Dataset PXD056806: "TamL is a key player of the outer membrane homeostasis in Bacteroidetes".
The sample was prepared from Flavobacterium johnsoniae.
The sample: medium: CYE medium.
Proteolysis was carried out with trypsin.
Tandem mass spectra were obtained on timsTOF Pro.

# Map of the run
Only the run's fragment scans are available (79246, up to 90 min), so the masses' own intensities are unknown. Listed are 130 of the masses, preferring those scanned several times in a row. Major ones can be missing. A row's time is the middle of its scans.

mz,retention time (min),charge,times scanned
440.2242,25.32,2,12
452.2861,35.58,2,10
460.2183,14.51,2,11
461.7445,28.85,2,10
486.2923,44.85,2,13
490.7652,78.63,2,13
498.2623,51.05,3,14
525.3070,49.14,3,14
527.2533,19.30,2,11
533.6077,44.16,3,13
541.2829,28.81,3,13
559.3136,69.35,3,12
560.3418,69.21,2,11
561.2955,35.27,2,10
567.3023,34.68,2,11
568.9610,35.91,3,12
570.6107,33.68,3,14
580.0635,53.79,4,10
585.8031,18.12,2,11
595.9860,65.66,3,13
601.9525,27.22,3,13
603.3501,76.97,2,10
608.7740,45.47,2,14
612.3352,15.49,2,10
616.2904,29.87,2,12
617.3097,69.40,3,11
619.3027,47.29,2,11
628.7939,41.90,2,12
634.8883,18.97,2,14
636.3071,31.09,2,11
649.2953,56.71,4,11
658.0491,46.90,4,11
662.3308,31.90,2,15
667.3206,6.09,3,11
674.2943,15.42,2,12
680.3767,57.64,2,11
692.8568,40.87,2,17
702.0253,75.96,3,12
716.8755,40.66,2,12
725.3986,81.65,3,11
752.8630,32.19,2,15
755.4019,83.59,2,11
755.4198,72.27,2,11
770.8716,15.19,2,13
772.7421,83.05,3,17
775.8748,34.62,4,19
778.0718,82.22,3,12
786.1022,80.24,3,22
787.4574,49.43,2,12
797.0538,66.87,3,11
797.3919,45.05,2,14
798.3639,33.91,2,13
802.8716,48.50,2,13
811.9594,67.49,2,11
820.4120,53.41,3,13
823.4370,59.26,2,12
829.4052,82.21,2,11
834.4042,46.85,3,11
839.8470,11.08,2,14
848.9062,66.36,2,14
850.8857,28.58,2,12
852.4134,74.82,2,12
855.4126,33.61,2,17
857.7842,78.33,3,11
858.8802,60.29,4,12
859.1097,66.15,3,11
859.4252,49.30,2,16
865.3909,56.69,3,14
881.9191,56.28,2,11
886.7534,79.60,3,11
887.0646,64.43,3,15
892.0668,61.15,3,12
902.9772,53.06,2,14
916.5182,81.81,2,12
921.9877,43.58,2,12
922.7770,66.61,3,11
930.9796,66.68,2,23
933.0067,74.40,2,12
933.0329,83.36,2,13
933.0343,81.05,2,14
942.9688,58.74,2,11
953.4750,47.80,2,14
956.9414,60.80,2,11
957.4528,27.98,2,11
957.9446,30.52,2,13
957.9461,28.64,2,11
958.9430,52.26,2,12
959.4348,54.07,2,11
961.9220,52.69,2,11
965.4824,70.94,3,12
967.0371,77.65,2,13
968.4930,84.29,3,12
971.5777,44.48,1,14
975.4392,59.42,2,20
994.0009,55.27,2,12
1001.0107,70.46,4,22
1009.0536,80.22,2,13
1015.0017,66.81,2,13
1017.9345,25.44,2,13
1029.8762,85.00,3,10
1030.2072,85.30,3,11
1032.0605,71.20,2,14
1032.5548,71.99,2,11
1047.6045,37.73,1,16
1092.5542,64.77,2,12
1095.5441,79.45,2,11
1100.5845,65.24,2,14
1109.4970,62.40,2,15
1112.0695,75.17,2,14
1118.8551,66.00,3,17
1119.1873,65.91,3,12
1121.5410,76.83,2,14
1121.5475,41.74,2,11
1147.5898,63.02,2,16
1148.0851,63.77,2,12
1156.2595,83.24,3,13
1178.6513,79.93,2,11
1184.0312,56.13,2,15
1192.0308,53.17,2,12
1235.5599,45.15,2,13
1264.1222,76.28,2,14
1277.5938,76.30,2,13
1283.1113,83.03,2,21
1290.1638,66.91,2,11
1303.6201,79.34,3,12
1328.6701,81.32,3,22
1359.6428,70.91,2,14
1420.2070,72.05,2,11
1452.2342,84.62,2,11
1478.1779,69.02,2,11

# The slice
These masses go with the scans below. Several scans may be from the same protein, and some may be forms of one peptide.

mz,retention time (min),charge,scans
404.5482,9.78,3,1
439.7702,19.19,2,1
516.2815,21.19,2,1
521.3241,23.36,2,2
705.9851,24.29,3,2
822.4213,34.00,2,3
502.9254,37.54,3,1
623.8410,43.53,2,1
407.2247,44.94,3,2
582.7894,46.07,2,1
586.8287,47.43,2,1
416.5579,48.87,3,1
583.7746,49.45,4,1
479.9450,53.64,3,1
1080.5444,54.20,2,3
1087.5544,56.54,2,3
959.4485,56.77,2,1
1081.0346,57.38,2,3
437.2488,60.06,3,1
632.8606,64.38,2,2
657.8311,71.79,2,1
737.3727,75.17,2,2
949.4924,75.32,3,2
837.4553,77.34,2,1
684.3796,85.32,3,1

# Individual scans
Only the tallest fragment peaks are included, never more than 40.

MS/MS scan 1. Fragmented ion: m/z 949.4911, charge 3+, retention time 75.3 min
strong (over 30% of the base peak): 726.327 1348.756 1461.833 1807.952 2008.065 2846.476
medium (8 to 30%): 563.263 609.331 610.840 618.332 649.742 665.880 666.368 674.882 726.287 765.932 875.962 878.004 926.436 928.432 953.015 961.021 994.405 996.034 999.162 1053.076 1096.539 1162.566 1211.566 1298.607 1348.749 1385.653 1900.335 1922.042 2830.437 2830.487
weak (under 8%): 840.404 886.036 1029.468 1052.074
Top candidate: IPSLITSHSPTTIISSDGISIYQMER 90%
Interpreted peaks: y4 at 563.263; b12-H2O^2 at 609.331; b12^2 at 618.332; b13-H2O^2 at 665.880; b13^2 at 674.882; y5 at 726.327; b15-H2O^2 at 765.932; b17^2 at 875.962; y7 at 926.436; b19^2 at 961.021; b21-H2O^2 at 1052.074; y9 at 1096.539; y10 at 1211.566; y11 at 1298.607; b13 at 1348.749; y12 at 1385.653; b14 at 1461.833; b18 at 1807.952; b20 at 2008.065; precursor at 2846.476

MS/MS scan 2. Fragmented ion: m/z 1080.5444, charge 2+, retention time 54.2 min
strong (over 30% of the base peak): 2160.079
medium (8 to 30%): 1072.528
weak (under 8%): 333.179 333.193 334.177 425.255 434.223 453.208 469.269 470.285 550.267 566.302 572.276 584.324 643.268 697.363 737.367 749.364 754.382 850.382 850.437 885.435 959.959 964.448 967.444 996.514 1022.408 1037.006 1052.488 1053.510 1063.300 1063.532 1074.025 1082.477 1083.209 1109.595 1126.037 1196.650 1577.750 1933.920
Top candidate: LINQNNGIEISSQDLSTGEK 99%
Interpreted peaks: y3 at 333.179; y4 at 434.223; b4 at 469.269; b5-NH3 at 566.302; b6 at 697.363; b7-NH3 at 737.367; y7 at 749.364; b7 at 754.382; b8-NH3 at 850.437; y9 at 964.448; y18^2 at 967.444; b9 at 996.514; b10 at 1109.595; b11 at 1196.650; y15 at 1577.750; y18 at 1933.920; precursor at 2160.079

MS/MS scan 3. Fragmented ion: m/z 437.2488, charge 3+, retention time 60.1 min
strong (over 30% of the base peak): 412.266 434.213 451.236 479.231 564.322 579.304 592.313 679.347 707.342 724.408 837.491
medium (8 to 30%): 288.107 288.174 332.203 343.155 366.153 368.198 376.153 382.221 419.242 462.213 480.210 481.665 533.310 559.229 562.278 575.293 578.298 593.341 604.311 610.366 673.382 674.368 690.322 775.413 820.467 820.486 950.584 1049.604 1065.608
Top candidate: MIDILNNHIVK 99%
Interpreted peaks: internal-NNH at 366.153; y9^2 at 533.310; y5-NH3 at 593.341; y5 at 610.366; y6 at 724.408; y7-NH3 at 820.467; y7 at 837.491; y8 at 950.584; y9 at 1065.608

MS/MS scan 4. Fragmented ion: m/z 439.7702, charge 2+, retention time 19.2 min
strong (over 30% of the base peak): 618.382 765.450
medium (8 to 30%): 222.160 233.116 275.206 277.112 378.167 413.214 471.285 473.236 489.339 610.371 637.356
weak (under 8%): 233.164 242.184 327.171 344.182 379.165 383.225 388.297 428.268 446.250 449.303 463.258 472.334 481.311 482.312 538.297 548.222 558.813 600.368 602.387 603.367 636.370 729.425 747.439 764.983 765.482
Top candidate: IFETIKK 90%
Interpreted peaks: a2 at 233.164; internal-IK at 242.184; y2 at 275.206; internal-ETI at 344.182; internal-FET at 378.167; y6^2 at 383.225; y3 at 388.297; b4-H2O at 473.236; y4 at 489.339; y5-H2O at 600.368; y5 at 618.382; y6-H2O at 747.439; y6 at 765.450

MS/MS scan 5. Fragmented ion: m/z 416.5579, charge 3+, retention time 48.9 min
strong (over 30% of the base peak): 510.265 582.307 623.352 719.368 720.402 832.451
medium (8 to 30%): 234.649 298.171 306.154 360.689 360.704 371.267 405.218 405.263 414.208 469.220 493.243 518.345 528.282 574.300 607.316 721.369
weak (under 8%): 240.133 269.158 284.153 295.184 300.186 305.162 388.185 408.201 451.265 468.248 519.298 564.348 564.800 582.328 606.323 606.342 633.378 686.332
Top candidate: TGGTVLHLYMR 99%
Interpreted peaks: y2 at 306.154; internal-TVLH at 451.265; y3 at 469.220; y10-H2O^2 at 564.800; y4 at 582.307; y5 at 719.368; y6 at 832.451

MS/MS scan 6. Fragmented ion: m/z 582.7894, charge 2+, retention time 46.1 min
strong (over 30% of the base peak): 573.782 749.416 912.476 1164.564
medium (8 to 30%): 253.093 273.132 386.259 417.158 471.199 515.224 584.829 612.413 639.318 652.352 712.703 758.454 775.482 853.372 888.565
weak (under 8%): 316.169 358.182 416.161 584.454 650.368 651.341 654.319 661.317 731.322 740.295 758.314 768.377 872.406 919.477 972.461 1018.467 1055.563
Top candidate: DHYVNELFK 99%
Interpreted peaks: b2 at 253.093; b3 at 416.161; b4 at 515.224; precursor-H2O^2 at 573.782; b6-H2O at 740.295; y6 at 749.416; b6 at 758.314; b7-H2O at 853.372; y7 at 912.476; b8 at 1018.467; precursor at 1164.564

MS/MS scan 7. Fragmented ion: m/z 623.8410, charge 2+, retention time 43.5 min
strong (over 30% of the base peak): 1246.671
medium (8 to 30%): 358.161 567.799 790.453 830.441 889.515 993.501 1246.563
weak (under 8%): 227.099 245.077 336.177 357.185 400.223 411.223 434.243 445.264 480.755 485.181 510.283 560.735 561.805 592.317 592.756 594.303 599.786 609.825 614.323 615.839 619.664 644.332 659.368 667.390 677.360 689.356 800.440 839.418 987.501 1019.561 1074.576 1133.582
Top candidate: IDEVLDKVGMK 99%
Interpreted peaks: b3 at 358.161; y4 at 434.243; y8^2 at 445.264; y6-H2O at 659.368; y6 at 677.360; y7 at 790.453; y8 at 889.515; y10 at 1133.582; precursor at 1246.671

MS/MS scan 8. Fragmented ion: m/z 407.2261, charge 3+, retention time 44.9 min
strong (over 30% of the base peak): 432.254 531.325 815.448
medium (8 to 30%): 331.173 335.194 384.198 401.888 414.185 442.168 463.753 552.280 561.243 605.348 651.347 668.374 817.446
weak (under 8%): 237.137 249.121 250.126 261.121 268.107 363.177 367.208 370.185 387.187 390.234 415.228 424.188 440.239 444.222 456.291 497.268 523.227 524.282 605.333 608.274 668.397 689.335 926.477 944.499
Top candidate: KFEFHVGSIR 99%
Interpreted peaks: y4-NH3 at 415.228; internal-FEF at 424.188; y4 at 432.254; y8-H2O^2 at 463.753; a4 at 524.282; y5 at 531.325; b4 at 552.280; internal-FEFH at 561.243; y6-NH3 at 651.347; y6 at 668.374; b5 at 689.335; y7 at 815.448; y8-H2O at 926.477; y8 at 944.499

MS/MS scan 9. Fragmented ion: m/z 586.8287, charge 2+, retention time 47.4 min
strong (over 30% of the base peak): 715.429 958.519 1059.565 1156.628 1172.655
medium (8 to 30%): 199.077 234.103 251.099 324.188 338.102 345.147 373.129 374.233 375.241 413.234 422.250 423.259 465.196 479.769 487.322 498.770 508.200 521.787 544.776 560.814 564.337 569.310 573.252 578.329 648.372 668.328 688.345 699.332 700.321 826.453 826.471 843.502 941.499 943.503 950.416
Top candidate: LTDQEVINLK 99%
Interpreted peaks: y3 at 374.233; y7^2 at 422.250; y8^2 at 479.769; y4 at 487.322; b6-H2O at 668.328; y6 at 715.429; y7-NH3 at 826.471; y7 at 843.502; y8-NH3 at 941.499; y8 at 958.519; y9 at 1059.565; precursor at 1172.655

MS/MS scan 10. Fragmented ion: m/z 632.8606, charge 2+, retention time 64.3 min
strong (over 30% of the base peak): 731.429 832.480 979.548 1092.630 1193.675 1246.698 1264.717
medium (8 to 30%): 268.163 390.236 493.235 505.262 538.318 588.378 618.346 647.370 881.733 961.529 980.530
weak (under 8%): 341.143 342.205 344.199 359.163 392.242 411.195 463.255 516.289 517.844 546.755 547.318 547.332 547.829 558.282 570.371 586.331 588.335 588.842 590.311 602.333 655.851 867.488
Top candidate: ATLFTLIDDKK 99%
Interpreted peaks: b3-H2O at 268.163; internal-LID at 342.205; y3 at 390.236; internal-TLFT at 463.255; y4 at 505.262; y10-H2O^2 at 588.335; y10-H2O^2 M+1 at 588.842; y5 at 618.346; b6 at 647.370; y6 at 731.429; y7 at 832.480; y8-H2O at 961.529; y8 at 979.548; y9 at 1092.630; y10 at 1193.675; precursor at 1264.717

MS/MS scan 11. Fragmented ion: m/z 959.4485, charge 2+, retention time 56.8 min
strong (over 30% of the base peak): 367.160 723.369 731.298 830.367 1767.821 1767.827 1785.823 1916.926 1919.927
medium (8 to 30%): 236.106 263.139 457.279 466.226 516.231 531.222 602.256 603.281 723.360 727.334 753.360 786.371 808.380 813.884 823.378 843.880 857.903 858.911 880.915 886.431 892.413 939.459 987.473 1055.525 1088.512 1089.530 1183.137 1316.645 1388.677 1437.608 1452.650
Top candidate: EVVDSGEGITTVEYEYK 90%
Interpreted peaks: b9 at 886.431; b10 at 987.473; b11 at 1088.512; b13 at 1316.645; y12 at 1388.677

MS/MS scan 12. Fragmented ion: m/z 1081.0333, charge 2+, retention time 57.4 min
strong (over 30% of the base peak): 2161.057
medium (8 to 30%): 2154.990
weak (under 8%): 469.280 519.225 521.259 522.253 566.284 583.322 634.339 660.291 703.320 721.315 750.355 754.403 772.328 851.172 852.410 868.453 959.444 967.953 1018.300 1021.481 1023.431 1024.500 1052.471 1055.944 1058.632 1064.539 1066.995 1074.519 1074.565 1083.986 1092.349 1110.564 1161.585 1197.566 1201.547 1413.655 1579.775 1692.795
Top candidate: LINQNN[+0.9840]GIEISSQDLSTGEK 75%
Interpreted peaks: b4 at 469.280; y5 at 521.259; b5 at 583.322; y6 at 634.339; b8 at 868.453; y18-NH3^2 at 959.444; y18^2 at 967.953; y19^2 at 1024.500; y16 at 1692.795; precursor at 2161.057

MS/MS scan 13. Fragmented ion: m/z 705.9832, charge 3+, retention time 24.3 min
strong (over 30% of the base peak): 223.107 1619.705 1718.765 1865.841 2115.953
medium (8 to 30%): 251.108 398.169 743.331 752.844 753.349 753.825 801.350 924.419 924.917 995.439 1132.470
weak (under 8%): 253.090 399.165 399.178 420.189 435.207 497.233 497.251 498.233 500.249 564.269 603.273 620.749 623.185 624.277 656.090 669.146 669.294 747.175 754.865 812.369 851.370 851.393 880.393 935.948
Top candidate: SYFVDGTTIHDHGDAHSEK 99%
Interpreted peaks: a2 at 223.107; b3 at 398.169; b4 at 497.233; y4 at 500.249; b6 at 669.294; y7 at 743.331; y14^2 at 752.844; y14^2 M+1 at 753.349; y15-H2O^2 at 801.350; y16-NH3^2 at 851.370; y8 at 880.393; y17-H2O^2 at 924.419; y17-NH3^2 at 924.917; y10 at 1132.470; y15 at 1619.705; y16 at 1718.765; y17 at 1865.841

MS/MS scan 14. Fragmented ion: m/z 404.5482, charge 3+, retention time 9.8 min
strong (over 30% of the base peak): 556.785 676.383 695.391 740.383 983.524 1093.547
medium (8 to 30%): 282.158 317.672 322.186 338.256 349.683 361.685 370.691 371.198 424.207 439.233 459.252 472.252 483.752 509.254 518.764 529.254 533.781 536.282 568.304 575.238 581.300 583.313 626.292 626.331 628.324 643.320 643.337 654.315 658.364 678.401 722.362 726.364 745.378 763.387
Top candidate: VESRPPSHFR 99%
Interpreted peaks: y2 at 322.186; y6-H2O^2 at 361.685; y6^2 at 370.691; y3 at 459.252; b4 at 472.252; y8-NH3^2 at 483.752; y4-NH3 at 529.254; y9^2 at 556.785; y5-NH3 at 626.292; y5 at 643.337; y6-H2O at 722.362; y6 at 740.383; y8 at 983.524

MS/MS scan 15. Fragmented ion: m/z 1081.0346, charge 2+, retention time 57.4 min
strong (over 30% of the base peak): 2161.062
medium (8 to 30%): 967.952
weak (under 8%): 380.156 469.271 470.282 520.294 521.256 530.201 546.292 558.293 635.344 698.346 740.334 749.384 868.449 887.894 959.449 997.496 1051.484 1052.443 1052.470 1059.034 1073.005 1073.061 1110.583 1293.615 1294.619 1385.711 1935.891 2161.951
Against scan 2, the neutral mass is about 0.98 Da heavier. Recurring here: that scan's b4. Moved by the same mass, divided by the ion's charge: scan 2's b6 to 698.346, b9 to 997.496, b10 to 1110.583, y18^2 to 967.952.
Top candidate: LINQNN[+0.9840]GIEISSQDLSTGEK 75%; else LINQN[+0.9840]NGIEISSQDLSTGEK 10%
The site of the modification is ambiguous.
Interpreted peaks, assuming the first: b4 at 469.271; y5 at 521.256; b6 at 698.346; b8 at 868.449; y18-NH3^2 at 959.449; y18^2 at 967.952; b9 at 997.496; y10 at 1051.484; b10 at 1110.583; y12 at 1293.615; y12 M+1 at 1294.619; precursor at 2161.062

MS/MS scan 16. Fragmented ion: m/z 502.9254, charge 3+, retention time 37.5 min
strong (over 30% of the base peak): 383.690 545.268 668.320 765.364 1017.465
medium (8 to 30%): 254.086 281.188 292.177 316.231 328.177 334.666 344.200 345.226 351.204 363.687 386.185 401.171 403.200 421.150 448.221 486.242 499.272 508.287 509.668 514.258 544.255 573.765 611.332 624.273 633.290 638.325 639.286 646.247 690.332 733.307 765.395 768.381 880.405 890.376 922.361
Top candidate: KITFHDPC[+57.0215]YLGR 99%
Interpreted peaks: y5^2 at 334.666; y3 at 345.226; internal-TFH at 386.185; internal-ITFH at 499.272; y4 at 508.287; y9-H2O^2 at 573.765; y10-H2O^2 at 624.273; y10^2 at 633.290; b10^2 at 638.325; y5 at 668.320; y6 at 765.364; y7 at 880.405; y8 at 1017.465

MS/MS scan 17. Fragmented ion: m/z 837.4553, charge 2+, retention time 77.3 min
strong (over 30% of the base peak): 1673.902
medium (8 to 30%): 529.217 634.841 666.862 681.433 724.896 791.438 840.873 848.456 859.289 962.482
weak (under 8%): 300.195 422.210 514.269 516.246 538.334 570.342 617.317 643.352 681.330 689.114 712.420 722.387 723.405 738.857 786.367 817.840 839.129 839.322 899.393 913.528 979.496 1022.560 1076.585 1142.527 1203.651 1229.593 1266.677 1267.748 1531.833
Top candidate: DLIEKLDVELVEMK 90%
Interpreted peaks: y11^2 at 666.862; b6 at 712.420; y12^2 at 723.405; y8 at 962.482; y10 at 1203.651; precursor at 1673.902

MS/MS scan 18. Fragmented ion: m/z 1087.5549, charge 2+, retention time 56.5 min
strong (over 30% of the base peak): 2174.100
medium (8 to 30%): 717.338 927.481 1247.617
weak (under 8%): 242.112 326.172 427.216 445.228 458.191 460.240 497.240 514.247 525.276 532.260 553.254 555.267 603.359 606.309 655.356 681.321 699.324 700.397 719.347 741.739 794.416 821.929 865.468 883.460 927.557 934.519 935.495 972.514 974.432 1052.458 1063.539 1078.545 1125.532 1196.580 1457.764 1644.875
Top candidate: ETLTSGQPLPSEAYPSQLQK 90%
Interpreted peaks: b3-H2O at 326.172; b4-H2O at 427.216; b4 at 445.228; b5-H2O at 514.247; b5 at 532.260; b7-H2O at 699.324; y6 at 700.397; b7 at 717.338; y15^2 at 821.929; b9 at 927.481; y18^2 at 972.514; y9 at 1063.539; precursor-H2O^2 at 1078.545; y11 at 1247.617; y13 at 1457.764; precursor at 2174.100

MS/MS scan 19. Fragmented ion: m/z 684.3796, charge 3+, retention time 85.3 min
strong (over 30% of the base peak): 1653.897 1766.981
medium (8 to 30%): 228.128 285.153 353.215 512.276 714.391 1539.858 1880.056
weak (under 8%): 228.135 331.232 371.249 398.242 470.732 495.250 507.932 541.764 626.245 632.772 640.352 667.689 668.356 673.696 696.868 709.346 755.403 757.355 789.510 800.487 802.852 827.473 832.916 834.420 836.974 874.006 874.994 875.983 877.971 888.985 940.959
Top candidate: GNIINLFDHLNDLLQIAK 90%
Interpreted peaks: internal-NI at 228.135; b3 at 285.153; y3 at 331.232; b4 at 398.242; b5-NH3 at 495.250; b5 at 512.276; y11^2 at 640.352; b7-NH3 at 755.403; y7 at 800.487; y15-H2O^2 at 874.994; y13 at 1539.858; y14 at 1653.897; y15 at 1766.981; y16 at 1880.056

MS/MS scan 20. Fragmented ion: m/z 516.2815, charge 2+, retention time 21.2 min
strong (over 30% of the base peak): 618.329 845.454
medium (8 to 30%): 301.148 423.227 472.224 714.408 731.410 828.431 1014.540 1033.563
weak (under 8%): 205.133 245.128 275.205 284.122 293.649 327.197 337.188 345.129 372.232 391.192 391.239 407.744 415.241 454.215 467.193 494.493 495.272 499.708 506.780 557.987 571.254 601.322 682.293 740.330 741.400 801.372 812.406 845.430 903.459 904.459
Top candidate: SVNLPMDKK 99%
Interpreted peaks: y2 at 275.205; b3-NH3 at 284.122; b3 at 301.148; y7^2 at 423.227; y5 at 618.329; y6 at 731.410; b7-NH3 at 740.330; y7-NH3 at 828.431; y7 at 845.454

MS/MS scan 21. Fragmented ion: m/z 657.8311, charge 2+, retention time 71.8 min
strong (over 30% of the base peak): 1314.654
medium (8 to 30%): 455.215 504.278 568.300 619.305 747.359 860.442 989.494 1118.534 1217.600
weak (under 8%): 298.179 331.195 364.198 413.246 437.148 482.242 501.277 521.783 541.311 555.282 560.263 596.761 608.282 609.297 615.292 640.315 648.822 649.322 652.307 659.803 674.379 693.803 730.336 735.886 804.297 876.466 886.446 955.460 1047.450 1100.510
Top candidate: PVEEIQDSIER 99%
Interpreted peaks: a3 at 298.179; b4 at 455.215; y4 at 504.278; b5 at 568.300; y10^2 at 609.297; y5 at 619.305; precursor-H2O^2 at 648.822; precursor-NH3^2 at 649.322; y6-NH3 at 730.336; y6 at 747.359; y7 at 860.442; y8 at 989.494; y9-H2O at 1100.510; y9 at 1118.534; y10 at 1217.600; precursor at 1314.654

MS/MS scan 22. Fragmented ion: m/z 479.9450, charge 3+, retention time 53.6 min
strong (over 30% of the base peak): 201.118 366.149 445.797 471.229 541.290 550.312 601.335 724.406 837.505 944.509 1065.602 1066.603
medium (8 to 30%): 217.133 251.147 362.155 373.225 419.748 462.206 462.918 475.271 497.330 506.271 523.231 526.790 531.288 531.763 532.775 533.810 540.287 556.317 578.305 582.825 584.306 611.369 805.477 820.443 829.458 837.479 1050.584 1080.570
Top candidate: KMIDILNNHIVK 90%
Interpreted peaks: internal-NNH at 366.149; b3 at 373.225; b4-NH3 at 471.229; b9^2 at 540.287; b5-NH3 at 584.306; b5 at 601.335; y6 at 724.406; y9 at 1065.602; y9 M+1 at 1066.603

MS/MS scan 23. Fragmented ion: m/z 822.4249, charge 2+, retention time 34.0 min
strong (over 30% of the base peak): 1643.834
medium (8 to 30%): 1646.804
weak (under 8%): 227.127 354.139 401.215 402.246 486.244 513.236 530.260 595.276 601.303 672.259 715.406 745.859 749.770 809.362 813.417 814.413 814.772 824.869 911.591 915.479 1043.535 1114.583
Top candidate: TGNKEAQAEEALLNR 90%
Interpreted peaks: b4 at 401.215; y3 at 402.246; b5-NH3 at 513.236; b5 at 530.260; b6 at 601.303; y6 at 715.406; precursor-H2O^2 at 813.417; y8 at 915.479; y9 at 1043.535; y10 at 1114.583; precursor at 1643.834

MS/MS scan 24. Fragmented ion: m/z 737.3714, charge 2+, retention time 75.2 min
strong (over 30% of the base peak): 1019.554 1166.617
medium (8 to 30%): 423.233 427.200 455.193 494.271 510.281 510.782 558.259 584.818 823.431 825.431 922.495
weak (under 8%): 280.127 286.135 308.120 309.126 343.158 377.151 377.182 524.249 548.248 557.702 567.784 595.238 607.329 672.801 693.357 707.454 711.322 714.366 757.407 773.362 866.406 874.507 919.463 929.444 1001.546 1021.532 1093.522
Top candidate: SGYFPVSELATFR 99%
Interpreted peaks: a3 at 280.127; b3 at 308.120; y3 at 423.233; b4 at 455.193; y4 at 494.271; y9^2 at 510.281; y9^2 M+1 at 510.782; y7 at 823.431; y8 at 922.495; y9-H2O at 1001.546; y9 at 1019.554; y10 at 1166.617

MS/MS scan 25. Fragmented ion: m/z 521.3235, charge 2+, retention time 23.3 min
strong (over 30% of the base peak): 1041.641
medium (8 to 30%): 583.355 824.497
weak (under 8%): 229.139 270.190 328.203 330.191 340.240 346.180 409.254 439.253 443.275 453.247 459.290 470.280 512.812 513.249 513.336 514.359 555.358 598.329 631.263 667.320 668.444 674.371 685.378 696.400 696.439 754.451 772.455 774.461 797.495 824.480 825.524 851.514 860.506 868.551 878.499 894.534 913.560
Top candidate: IREALLQAK 99%
Interpreted peaks: b2 at 270.190; b4-NH3 at 453.247; y4 at 459.290; precursor-NH3^2 at 512.812; a5 at 555.358; b5 at 583.355; a6 at 668.444; b6 at 696.439; y7-H2O at 754.451; y7 at 772.455; b7 at 824.497; precursor at 1041.641

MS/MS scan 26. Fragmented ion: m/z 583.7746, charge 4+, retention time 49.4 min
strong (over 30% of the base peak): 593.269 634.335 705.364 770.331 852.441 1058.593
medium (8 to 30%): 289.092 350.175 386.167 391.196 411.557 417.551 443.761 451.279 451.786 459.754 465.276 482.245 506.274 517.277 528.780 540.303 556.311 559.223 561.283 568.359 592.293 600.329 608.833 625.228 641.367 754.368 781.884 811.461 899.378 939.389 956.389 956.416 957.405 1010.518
Top candidate: KFDKPTIVEASC[+57.0215]GEC[+57.0215]QFGMK 90%
Interpreted peaks: b3 at 391.196; b8^2 at 465.276; y4 at 482.245; internal-PTIVE at 540.303; b10-H2O^2 at 556.311; y5-NH3 at 593.269; b11-NH3^2 at 600.329; b11^2 at 608.833; y6 at 770.331; b14^2 at 781.884; y7 at 899.378; y8 at 956.389; b9 at 1058.593

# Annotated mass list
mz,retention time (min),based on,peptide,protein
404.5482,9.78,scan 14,VESRPPSHFR,Anaerobic ribonucleoside-triphosphate reductase (A5FCK4)
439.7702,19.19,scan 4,IFETIKK,AAA ATPase (A5FA88)
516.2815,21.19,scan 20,SVNLPMDKK,Anaerobic ribonucleoside-triphosphate reductase (A5FCK4)
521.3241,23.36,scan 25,IREALLQAK,ychF
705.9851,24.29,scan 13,SYFVDGTTIHDHGDAHSEK,Glutaminyl-tRNA synthetase (A5FJ48)
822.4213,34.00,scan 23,TGNKEAQAEEALLNR,ychF
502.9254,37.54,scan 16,KITFHDPC[+57.0215]YLGR,Cysteine-rich domain-containing protein (A0A1M5IDL9)
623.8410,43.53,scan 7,IDEVLDKVGMK,Cell division ATP-binding protein FtsE (A5FHQ2)
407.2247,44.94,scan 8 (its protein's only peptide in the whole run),KFEFHVGSIR,"Membrane associated serine protease, rhomboid family (A0A1M6XYG3) (rests on one peptide)"
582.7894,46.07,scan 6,DHYVNELFK,tRNA-(Ms[2]io[6]A)-hydroxylase (A0A1M5GF53)
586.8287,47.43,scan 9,LTDQEVINLK,Ribosomal large subunit pseudouridine synthase B (A0A1M5GUI8)
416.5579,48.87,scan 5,TGGTVLHLYMR,Anaerobic ribonucleoside-triphosphate reductase (A5FCK4)
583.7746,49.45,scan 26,KFDKPTIVEASC[+57.0215]GEC[+57.0215]QFGMK,Glutaminyl-tRNA synthetase (A5FJ48)
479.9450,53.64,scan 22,KMIDILNNHIVK,AAA ATPase (A5FA88)
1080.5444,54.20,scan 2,LINQNNGIEISSQDLSTGEK,AAA ATPase (A5FA88)
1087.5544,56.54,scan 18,ETLTSGQPLPSEAYPSQLQK,argininosuccinate synthase (A5FEC7)
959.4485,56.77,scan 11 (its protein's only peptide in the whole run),EVVDSGEGITTVEYEYK,DUF4595 domain-containing protein (A0A1M5H8L4) (rests on one peptide)
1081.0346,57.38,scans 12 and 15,LINQNN[+0.9840]GIEISSQDLSTGEK (uncertain),"AAA ATPase (A5FA88), if the peptide is right"
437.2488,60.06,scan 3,MIDILNNHIVK,AAA ATPase (A5FA88)
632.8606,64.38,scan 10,ATLFTLIDDKK,Glutaminyl-tRNA synthetase (A5FJ48)
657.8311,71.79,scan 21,PVEEIQDSIER,Anaerobic ribonucleoside-triphosphate reductase (A5FCK4)
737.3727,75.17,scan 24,SGYFPVSELATFR,Transketolase (A0A1M7E1N8)
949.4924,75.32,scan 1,IPSLITSHSPTTIISSDGISIYQMER,AAA ATPase (A5FA88)
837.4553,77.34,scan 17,DLIEKLDVELVEMK,Cysteine-rich domain-containing protein (A0A1M5IDL9)
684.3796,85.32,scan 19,GNIINLFDHLNDLLQIAK,Anaerobic ribonucleoside-triphosphate reductase (A5FCK4)

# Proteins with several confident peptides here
- Scans 1, 2, 3, 4, 15 and 22: 5 peptides of AAA ATPase (Fjoh_4877, A5FA88). These scans cover residues 239-258, 296-307, 311-336 and 583-589 of its 591 residues. Scan 12 may belong here too.
- Scans 5, 14, 19, 20 and 21: 5 peptides of Anaerobic ribonucleoside-triphosphate reductase (Fjoh_4058, A5FCK4). These scans cover residues 30-38, 54-64, 195-204, 459-476 and 627-637 of its 707 residues.
- Scans 10, 13 and 26: 3 peptides of Glutaminyl-tRNA synthetase (Fjoh_1741, A5FJ48). These scans cover residues 23-42, 56-74 and 96-106 of its 106 residues.
- Scans 16 and 17: 2 peptides of Cysteine-rich domain-containing protein (SAMN05444388_10252, A0A1M5IDL9). These scans cover residues 147-158 and 168-181 of its 263 residues.
- Scans 23 and 25: 2 peptides of Ribosome-binding ATPase YchF (ychF, A5FH20). These scans cover residues 151-174 of its 364 residues.